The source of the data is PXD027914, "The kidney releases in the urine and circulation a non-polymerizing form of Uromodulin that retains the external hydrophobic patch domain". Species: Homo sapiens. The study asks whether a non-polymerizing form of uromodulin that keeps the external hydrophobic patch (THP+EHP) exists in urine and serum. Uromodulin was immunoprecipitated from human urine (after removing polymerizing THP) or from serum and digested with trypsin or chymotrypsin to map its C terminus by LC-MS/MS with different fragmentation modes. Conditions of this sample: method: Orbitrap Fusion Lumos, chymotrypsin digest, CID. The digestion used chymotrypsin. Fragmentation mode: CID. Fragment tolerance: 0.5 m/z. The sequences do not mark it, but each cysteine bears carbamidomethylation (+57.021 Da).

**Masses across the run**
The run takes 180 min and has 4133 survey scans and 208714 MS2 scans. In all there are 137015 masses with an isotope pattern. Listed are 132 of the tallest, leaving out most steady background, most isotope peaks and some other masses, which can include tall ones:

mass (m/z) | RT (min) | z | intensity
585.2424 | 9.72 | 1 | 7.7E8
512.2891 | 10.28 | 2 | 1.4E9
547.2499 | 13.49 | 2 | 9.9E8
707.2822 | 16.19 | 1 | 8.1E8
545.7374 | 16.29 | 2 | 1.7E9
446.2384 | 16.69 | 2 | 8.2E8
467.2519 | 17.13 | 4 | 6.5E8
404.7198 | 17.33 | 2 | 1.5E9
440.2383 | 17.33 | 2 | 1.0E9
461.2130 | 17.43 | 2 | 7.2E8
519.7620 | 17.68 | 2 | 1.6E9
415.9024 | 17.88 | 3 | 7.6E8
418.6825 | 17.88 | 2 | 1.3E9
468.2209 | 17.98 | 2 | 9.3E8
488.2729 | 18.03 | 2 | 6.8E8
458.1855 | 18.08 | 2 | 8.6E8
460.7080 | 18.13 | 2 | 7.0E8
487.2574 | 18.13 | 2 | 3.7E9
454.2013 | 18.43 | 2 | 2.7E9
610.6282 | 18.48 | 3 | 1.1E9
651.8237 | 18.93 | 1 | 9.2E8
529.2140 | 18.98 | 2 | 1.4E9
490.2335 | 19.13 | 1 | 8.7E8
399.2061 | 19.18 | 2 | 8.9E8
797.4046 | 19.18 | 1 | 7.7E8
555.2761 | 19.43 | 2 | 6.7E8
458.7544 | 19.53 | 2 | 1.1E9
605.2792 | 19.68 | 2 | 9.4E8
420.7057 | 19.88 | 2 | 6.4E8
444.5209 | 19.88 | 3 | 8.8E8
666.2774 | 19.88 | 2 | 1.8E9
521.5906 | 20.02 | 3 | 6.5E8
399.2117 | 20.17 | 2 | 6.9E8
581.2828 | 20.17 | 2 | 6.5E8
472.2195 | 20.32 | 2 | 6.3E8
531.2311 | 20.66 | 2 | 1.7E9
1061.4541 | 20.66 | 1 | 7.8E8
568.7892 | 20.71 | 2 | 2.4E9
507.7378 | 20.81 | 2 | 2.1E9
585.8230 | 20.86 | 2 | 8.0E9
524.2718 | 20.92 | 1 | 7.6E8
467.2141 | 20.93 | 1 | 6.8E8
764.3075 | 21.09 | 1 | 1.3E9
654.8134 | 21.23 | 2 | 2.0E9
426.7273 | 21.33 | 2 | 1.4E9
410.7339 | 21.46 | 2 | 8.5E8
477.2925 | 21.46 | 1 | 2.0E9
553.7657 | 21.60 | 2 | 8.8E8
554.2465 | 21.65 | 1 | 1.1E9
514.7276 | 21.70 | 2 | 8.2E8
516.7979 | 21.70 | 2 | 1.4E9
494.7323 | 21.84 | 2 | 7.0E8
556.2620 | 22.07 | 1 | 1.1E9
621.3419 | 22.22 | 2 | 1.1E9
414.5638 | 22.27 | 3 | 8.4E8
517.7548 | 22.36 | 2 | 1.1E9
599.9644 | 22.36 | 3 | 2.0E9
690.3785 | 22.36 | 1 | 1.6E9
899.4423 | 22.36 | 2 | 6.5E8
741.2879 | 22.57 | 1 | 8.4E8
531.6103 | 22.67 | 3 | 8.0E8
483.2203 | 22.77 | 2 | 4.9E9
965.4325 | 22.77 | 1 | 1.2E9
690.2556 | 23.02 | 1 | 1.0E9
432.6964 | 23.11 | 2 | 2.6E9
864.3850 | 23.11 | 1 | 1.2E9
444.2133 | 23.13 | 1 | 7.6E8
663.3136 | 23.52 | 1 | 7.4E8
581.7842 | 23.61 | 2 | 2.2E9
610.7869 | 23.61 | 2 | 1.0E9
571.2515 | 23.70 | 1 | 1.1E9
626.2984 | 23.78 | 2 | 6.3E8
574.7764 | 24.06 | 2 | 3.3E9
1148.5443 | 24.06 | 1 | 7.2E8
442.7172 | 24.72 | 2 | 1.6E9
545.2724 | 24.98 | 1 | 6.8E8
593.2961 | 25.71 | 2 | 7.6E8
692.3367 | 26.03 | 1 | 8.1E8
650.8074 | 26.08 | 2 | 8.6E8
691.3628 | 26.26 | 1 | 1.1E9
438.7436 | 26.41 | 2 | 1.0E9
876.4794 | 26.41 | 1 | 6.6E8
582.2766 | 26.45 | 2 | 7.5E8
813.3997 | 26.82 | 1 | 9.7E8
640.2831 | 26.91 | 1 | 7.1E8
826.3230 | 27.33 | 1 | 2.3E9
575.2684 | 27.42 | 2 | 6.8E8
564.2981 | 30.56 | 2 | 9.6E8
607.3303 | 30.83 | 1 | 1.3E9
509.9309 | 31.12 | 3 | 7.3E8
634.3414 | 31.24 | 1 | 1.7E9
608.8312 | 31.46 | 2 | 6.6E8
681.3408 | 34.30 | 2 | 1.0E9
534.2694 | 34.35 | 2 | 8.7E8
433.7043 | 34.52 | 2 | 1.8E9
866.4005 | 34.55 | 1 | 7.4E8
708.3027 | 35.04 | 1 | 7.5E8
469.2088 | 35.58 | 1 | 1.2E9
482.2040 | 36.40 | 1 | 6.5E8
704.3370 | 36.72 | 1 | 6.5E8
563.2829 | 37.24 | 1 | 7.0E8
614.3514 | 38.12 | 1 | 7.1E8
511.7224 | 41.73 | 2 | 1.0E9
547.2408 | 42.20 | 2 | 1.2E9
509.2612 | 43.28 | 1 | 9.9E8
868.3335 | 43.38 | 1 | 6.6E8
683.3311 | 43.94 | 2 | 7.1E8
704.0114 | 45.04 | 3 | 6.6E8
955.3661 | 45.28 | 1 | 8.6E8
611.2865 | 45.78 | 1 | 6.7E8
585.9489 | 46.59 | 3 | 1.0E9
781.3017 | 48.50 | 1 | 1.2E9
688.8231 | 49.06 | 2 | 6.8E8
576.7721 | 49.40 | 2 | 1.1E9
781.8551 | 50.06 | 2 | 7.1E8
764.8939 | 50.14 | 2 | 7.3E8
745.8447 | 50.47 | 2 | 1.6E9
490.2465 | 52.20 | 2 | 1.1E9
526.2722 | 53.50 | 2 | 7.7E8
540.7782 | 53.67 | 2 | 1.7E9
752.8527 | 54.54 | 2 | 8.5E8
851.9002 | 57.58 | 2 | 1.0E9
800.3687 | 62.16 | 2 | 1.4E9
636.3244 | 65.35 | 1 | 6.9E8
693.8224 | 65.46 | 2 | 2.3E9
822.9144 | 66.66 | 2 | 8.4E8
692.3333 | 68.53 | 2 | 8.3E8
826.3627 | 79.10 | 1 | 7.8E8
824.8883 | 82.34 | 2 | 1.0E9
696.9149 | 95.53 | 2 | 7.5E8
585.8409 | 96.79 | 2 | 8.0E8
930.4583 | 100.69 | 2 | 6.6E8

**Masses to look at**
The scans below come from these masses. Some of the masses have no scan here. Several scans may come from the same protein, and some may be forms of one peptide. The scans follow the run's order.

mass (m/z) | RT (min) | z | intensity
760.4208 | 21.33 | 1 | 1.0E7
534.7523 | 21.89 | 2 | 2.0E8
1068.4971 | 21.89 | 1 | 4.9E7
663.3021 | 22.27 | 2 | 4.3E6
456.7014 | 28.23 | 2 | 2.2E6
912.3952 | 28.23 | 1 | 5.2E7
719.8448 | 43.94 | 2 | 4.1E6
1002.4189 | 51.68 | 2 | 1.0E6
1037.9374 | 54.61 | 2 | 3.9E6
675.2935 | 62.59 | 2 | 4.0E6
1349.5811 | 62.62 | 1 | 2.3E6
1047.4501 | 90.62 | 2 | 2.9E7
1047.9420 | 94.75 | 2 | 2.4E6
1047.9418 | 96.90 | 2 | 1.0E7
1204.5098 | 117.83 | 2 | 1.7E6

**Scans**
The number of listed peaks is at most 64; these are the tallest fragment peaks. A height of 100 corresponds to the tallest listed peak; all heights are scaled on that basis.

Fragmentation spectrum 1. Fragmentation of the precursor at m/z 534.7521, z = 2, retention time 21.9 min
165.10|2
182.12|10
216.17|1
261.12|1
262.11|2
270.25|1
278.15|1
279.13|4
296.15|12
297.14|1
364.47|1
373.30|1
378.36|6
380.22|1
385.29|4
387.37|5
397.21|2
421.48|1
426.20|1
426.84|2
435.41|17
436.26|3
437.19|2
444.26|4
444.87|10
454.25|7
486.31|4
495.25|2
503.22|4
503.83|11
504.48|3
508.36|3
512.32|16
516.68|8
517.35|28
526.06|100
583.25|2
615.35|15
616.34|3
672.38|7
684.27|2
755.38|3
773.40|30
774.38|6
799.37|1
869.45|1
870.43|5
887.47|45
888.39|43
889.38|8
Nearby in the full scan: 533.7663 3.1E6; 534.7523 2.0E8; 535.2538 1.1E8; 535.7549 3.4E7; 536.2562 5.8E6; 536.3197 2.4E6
Likeliest peptide: RIDTEGTNY (99%)
Marked peaks:
mz,ion
526.06,parent-H2O++
887.47,b8
773.40,b7
435.41,b8-H2O++
615.35,b5
296.15,y2
182.12,y1
454.25,y4
672.38,b6
774.38,b7 isotope
870.43,b8-NH3
486.31,b4
279.13,y2-NH3
385.29,b3
755.38,b7-H2O
616.34,b5 isotope
684.27,y6
583.25,y5
165.10,y1-NH3
397.21,y3
869.45,b8-H2O
270.25,b2

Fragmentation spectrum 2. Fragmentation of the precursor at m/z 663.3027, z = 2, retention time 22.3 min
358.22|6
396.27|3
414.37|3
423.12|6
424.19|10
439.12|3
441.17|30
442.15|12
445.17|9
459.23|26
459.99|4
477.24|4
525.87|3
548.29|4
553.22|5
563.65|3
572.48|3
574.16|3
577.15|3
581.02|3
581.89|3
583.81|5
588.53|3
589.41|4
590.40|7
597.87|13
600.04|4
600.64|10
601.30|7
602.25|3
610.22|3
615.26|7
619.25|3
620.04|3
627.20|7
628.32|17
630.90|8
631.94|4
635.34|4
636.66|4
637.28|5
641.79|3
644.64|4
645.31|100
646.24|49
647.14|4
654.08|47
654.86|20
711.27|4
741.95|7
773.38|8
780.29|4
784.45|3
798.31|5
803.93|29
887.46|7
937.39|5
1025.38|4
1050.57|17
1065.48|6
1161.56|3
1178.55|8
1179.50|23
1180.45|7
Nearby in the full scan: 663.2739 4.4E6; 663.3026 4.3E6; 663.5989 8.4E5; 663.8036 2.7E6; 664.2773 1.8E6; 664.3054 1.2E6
Against scan 1, the neutral mass is about 257.10 Da heavier. Shared peaks include that scan's b5, b7 and b8. Shifted by that mass: that scan's y1 to 439.12 (y3 here), y2 to 553.22 (y4 here), y4 to 711.27 (y6 here).
Likeliest peptide: RIDTEGTNYEQ (99%)
Marked peaks:
mz,ion
1179.50,b10
1050.57,b9
773.38,b7
887.46,b8
615.26,b5
1180.45,b10 isotope
553.22,y4
637.28,y5-NH3
711.27,y6
439.12,y3
1161.56,b10-H2O

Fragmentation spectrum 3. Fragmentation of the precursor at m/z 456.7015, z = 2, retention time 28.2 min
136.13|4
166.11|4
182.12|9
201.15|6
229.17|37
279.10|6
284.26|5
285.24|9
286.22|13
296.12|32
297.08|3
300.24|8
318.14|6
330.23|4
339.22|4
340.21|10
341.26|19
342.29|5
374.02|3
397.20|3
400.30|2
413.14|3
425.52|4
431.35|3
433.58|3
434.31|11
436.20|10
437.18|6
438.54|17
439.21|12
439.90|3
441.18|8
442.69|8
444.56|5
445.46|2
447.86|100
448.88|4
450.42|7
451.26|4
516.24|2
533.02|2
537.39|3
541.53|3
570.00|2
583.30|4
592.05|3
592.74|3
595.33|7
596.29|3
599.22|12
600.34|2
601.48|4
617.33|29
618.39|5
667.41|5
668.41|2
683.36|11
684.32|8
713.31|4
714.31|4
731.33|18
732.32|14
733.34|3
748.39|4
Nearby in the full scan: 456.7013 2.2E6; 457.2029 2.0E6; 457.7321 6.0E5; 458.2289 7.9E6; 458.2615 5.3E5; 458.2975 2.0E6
Against scan 1, this peptide measures about 156.10 Da lighter. Recurring here: that scan's y1, y2, y3 and y5. Shifted by that mass: that scan's b3 to 229.17 (b2 here), b4 to 330.23 (b3 here), b6 to 516.24 (b5 here), b7 to 617.33 (b6 here), b8 to 731.33 (b7 here).
Likeliest peptide: IDTEGTNY (99%)
Marked peaks:
mz,ion
447.86,parent-H2O++
229.17,b2
296.12,y2
617.33,b6
731.33,b7
599.22,b6-H2O
436.20,y4-H2O
182.12,y1
441.18,b4-H2O
279.10,y2-NH3
201.15,a2
618.39,b6 isotope
713.31,b7-H2O
583.30,y5
136.13,Y immonium
330.23,b3
397.20,y3
600.34,b6-H2O isotope
516.24,b5

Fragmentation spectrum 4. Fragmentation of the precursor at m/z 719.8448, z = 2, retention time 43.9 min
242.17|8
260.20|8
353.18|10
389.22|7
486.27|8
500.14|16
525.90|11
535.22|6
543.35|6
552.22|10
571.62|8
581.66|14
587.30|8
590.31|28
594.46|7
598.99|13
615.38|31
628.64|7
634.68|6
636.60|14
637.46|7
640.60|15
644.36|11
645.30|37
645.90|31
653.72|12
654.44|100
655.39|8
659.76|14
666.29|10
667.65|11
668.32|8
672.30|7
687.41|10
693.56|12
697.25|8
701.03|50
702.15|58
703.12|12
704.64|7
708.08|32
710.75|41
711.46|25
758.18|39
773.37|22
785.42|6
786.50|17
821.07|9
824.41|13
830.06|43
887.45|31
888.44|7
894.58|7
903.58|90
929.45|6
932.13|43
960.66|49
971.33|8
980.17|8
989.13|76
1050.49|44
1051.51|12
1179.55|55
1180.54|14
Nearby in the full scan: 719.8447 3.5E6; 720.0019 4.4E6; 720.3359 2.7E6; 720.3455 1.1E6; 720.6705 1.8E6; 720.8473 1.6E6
Relative to scan 2, the neutral mass is about 113.08 Da heavier. Shared peaks include scan 2's b5, b7, b8, b9 and b10. Moved by the same mass: that scan's y3 to 552.22 (y4 here), y4 to 666.29 (y5 here), y6 to 824.41 (y7 here).
Likeliest peptide: RIDTEGTNYEQL (99%)
Marked peaks:
mz,ion
654.44,b11++
1179.55,b10
1050.49,b9
710.75,parent-H2O++
615.38,b5
887.45,b8
590.31,b10++
773.37,b7
1180.54,b10 isotope
824.41,y7
1051.51,b9 isotope
525.90,b9++
644.36,a6
666.29,y5
552.22,y4
486.27,b4
260.20,y2
587.30,a5
389.22,y3
888.44,b8 isotope
672.30,b6
535.22,y4-NH3

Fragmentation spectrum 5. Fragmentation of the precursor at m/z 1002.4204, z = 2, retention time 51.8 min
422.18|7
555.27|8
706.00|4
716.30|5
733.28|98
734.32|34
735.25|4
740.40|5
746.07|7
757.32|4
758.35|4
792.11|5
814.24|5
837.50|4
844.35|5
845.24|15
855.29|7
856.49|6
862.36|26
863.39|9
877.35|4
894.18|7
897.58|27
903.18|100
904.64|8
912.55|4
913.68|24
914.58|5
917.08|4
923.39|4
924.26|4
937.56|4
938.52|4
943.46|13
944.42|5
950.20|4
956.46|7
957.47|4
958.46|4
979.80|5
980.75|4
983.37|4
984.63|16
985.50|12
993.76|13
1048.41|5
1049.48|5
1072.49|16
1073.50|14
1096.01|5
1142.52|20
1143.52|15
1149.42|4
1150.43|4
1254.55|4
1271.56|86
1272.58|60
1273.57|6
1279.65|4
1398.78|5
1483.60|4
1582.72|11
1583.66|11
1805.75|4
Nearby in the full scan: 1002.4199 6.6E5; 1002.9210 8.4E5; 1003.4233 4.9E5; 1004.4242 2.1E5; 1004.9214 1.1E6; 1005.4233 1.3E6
Likeliest peptide: AQPKAEDDTWEPDVNEC (99%)
Marked peaks:
mz,ion
903.18,y15++
733.28,y6
1271.56,b11
1272.58,b11 isotope
734.32,y6 isotope
862.36,y7
913.68,b16++
1142.52,b10
1143.52,b10 isotope
845.24,y7-NH3 or y14-H2O++
993.76,parent-H2O++
1582.72,b14
1583.66,b14 isotope
863.39,y7 isotope
956.46,b9
422.18,y3
855.29,b8
1048.41,y8
716.30,y6-NH3
740.40,b7
844.35,y7-H2O
1149.42,y9
837.50,b8-H2O
938.52,b9-H2O
1254.55,b11-NH3
957.47,b9 isotope
1150.43,y9 isotope
1483.60,b13

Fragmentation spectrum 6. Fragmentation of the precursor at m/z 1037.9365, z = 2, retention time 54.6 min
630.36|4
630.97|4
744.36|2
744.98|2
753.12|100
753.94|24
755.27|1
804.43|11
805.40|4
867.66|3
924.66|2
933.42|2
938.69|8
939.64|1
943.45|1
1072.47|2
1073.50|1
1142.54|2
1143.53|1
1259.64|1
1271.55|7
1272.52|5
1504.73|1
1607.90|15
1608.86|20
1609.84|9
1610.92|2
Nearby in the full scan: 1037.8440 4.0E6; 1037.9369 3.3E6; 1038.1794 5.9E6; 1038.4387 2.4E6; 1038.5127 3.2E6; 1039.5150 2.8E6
Against scan 5, the neutral mass is about 71.03 Da heavier. Shared peaks include scan 5's b10 and b11. Moved by the same mass, divided by the ion's charge: scan 5's y6 to 804.43 (y7 here), y7 to 933.42 (y8 here), y15++ to 938.69 (y16++ here).
Likeliest peptide: AQPKAEDDTWEPDVNECA (60%)
Marked peaks:
mz,ion
804.43,y7
938.69,y16++
1271.55,b11
1272.52,b11 isotope
805.40,y7 isotope
933.42,y8
1142.54,b10
1143.53,b10 isotope

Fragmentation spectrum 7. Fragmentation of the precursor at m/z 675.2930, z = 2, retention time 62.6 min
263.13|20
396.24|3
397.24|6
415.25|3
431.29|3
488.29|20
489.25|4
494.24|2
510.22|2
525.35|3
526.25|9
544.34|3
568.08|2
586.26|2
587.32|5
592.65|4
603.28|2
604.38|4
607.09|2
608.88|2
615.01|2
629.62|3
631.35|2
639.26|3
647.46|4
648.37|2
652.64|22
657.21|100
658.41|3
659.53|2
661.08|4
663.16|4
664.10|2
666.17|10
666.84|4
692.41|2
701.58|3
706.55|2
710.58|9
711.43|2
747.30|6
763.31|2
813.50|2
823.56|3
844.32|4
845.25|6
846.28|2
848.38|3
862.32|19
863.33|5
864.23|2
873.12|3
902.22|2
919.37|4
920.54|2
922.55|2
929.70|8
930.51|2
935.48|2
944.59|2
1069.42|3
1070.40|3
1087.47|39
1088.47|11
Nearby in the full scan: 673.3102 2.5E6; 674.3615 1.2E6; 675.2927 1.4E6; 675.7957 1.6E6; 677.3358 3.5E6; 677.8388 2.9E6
Likeliest peptide: AGN[+0.9840]GNSTCVGPAPF (85%) / AGNGN[+0.9840]STCVGPAPF (10%)
The doubt is over which residue is modified.
Marked peaks for the leading candidate:
mz,ion
1087.47,b12
263.13,y2
488.29,y5
862.32,b9
666.17,parent-H2O++
397.24,b5-H2O
845.25,b9-NH3
747.30,y7
863.33,b9 isotope
587.32,y6
844.32,b9-H2O
489.25,y5 isotope
919.37,b10
1069.42,b12-H2O
415.25,b5
431.29,y4
848.38,y8
763.31,b8
586.26,b7-NH3
935.48,y9
603.28,b7
920.54,b10 isotope
846.28,b9-NH3 isotope

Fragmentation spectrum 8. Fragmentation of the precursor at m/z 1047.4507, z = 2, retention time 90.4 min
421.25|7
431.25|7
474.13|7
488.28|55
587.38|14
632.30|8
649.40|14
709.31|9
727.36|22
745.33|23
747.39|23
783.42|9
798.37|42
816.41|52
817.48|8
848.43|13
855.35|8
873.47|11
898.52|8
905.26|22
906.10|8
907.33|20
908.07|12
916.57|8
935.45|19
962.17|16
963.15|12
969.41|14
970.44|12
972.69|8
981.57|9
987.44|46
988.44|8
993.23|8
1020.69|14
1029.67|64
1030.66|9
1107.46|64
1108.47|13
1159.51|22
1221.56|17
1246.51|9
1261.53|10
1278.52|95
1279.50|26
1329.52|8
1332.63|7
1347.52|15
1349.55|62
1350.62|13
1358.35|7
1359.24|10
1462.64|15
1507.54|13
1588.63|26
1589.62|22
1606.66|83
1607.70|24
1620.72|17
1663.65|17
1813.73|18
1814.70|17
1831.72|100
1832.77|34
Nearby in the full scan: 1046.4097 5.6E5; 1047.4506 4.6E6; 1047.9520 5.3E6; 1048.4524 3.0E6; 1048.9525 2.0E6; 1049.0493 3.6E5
Against scan 7, this peptide measures about 744.32 Da heavier. The peaks in common include that scan's y4, y5, y6, y7, y8 and y9. Shifted by that mass: that scan's b5 to 1159.51 (b12 here), b7 to 1347.52 (b14 here), b8 to 1507.54 (b15 here), b9 to 1606.66 (b16 here), b10 to 1663.65 (b17 here).
Likeliest peptide: SCPEGTLAGNGN[+0.9840]STCVGPAPF (95%)
Marked peaks:
mz,ion
1831.72,b19
1278.52,y13
1606.66,b16
1107.46,y11
1349.55,y14
488.28,y5
816.41,b8
987.44,b10
798.37,b8-H2O
1832.77,b19 isotope
1279.50,y13 isotope
1588.63,b16-H2O
1607.70,b16 isotope
745.33,b7
747.39,y7
1159.51,b12
727.36,b7-H2O
935.45,y9
1813.73,b19-H2O
1663.65,b17
1221.56,y12
1620.72,y17
1347.52,b14
1462.64,y15
969.41,b10-H2O
587.38,y6
1350.62,y14 isotope
1507.54,b15
1108.47,y11 isotope
848.43,y8
873.47,b9
1261.53,y13-NH3
1246.51,b13
855.35,b9-H2O
1329.52,b14-H2O
988.44,b10 isotope
632.30,b6
817.48,b8 isotope
1332.63,y14-NH3
474.13,b4
431.25,y4

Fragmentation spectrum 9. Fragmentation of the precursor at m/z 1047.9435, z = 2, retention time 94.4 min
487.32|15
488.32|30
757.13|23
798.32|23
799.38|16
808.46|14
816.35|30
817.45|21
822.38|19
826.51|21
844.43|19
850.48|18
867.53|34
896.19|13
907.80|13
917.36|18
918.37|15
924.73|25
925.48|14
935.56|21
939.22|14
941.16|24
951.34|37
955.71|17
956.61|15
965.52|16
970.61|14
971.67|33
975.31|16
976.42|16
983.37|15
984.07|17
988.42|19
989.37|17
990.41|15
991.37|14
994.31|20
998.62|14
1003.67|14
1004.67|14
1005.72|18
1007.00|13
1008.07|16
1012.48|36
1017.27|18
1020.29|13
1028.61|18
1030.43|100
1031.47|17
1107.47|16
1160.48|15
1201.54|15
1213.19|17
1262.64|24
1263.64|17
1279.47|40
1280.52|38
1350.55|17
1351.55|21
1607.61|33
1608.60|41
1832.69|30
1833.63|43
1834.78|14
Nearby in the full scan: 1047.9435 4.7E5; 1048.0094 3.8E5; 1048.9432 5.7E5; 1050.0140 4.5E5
Compared with scan 8, this peptide measures about 0.99 Da heavier. The peaks in common include scan 8's b8, y5, y9 and y11.
Likeliest peptide: SCPEGTLAGN[+0.9840]GN[+0.9840]STCVGPAPF (85%)
Marked peaks:
mz,ion
1279.47,y13
1280.52,y13 isotope
1607.61,b16
816.35,b8
1832.69,b19
488.32,y5
798.32,b8-H2O
935.56,y9
988.42,b10
1350.55,y14
1107.47,y11
1160.48,b12

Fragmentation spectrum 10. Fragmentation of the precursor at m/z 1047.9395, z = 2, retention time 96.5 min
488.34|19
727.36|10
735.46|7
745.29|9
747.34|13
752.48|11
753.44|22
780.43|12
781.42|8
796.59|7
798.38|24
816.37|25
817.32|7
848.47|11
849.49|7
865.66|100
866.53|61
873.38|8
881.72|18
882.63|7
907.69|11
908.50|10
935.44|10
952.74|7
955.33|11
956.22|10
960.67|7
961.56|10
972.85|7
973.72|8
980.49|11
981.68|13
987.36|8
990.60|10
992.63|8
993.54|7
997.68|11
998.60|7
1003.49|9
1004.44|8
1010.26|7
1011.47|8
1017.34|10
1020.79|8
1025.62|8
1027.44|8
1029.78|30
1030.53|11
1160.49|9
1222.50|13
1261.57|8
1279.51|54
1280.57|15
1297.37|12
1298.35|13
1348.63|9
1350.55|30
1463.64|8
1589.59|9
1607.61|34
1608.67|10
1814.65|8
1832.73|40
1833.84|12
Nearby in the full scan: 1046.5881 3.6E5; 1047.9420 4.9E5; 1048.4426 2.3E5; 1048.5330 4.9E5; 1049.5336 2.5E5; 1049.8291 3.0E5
The same precursor as scan 9, but 2 min later. Recurring here: scan 9's b8, b12, b16, b19, y5, y9, y13 and y14.
Likeliest peptide: SCPEGTLAGN[+0.9840]GN[+0.9840]STCVGPAPF (85%)
Marked peaks:
mz,ion
1279.51,y13
1832.73,b19
1607.61,b16
1350.55,y14
816.37,b8
798.38,b8-H2O
488.34,y5
1280.57,y13 isotope
747.34,y7
1222.50,y12
1833.84,b19 isotope
848.47,y8
727.36,b7-H2O
1608.67,b16 isotope
935.44,y9
745.29,b7
1160.49,b12
1589.59,b16-H2O
1348.63,b14
1261.57,y13-H2O
873.38,b9
1027.44,b11-H2O
1463.64,y15
1814.65,b19-H2O
817.32,b8 isotope
849.49,y8 isotope

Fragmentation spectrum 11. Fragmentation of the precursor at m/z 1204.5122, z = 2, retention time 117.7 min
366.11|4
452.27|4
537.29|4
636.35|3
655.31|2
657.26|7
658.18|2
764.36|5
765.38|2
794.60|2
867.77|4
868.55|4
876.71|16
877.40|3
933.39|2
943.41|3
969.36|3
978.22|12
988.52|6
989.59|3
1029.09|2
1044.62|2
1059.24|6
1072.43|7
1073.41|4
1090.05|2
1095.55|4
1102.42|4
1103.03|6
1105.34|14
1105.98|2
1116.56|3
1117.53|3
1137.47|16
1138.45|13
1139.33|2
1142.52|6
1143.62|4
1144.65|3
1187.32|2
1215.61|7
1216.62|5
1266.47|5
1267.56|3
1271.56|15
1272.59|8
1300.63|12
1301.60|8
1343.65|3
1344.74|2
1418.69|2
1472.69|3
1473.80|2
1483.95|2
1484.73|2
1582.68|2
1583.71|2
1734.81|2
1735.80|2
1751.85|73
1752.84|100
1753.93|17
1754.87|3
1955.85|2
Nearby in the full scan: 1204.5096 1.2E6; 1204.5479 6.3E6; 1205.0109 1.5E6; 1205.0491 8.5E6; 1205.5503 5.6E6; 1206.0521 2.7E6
Compared with scan 5, this peptide measures about 404.18 Da heavier. Recurring here: scan 5's b10, b11 and b14. Moved by the same mass, divided by the ion's charge: scan 5's y6 to 1137.47 (y9 here), y7 to 1266.47 (y10 here), y15++ to 1105.34 (y18++ here).
Likeliest peptide: AQPKAEDDTWEPDVNECAFW (90%)
Marked peaks:
mz,ion
1137.47,y9
1271.56,b11
1105.34,y18++
1138.45,y9 isotope
1272.59,b11 isotope
1142.52,b10
1266.47,y10
1143.62,b10 isotope
1267.56,y10 isotope
1582.68,b14
1583.71,b14 isotope

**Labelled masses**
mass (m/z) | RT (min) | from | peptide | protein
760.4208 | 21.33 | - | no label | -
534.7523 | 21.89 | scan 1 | RIDTEGTNY | EGF
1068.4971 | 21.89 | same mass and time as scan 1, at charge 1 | RIDTEGTNY | EGF
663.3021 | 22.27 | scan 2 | RIDTEGTNYEQ | EGF
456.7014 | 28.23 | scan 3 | IDTEGTNY | EGF
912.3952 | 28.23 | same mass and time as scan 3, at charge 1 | IDTEGTNY | EGF
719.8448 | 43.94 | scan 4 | RIDTEGTNYEQL | EGF
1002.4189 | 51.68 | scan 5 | AQPKAEDDTWEPDVNEC | a variant or close relative of EGF
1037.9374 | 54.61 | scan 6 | AQPKAEDDTWEPDVNECA (uncertain) | a variant or close relative of EGF, if the peptide is right
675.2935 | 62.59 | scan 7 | AGN[+0.9840]GNSTCVGPAPF (site uncertain) | EGF
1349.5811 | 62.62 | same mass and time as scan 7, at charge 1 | AGN[+0.9840]GNSTCVGPAPF (site uncertain) | EGF
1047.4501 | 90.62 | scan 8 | SCPEGTLAGNGN[+0.9840]STCVGPAPF | EGF
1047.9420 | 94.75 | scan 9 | SCPEGTLAGN[+0.9840]GN[+0.9840]STCVGPAPF | EGF
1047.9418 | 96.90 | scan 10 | SCPEGTLAGN[+0.9840]GN[+0.9840]STCVGPAPF | EGF
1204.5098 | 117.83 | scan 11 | AQPKAEDDTWEPDVNECAFW | a variant or close relative of EGF

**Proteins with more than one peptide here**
- Scans 1, 2, 3, 4, 5, 7, 8, 9, 10 and 11: 8 peptides of Pro-epidermal growth factor (EGF, P01133) or of its close relatives. Scan 6 may belong here too.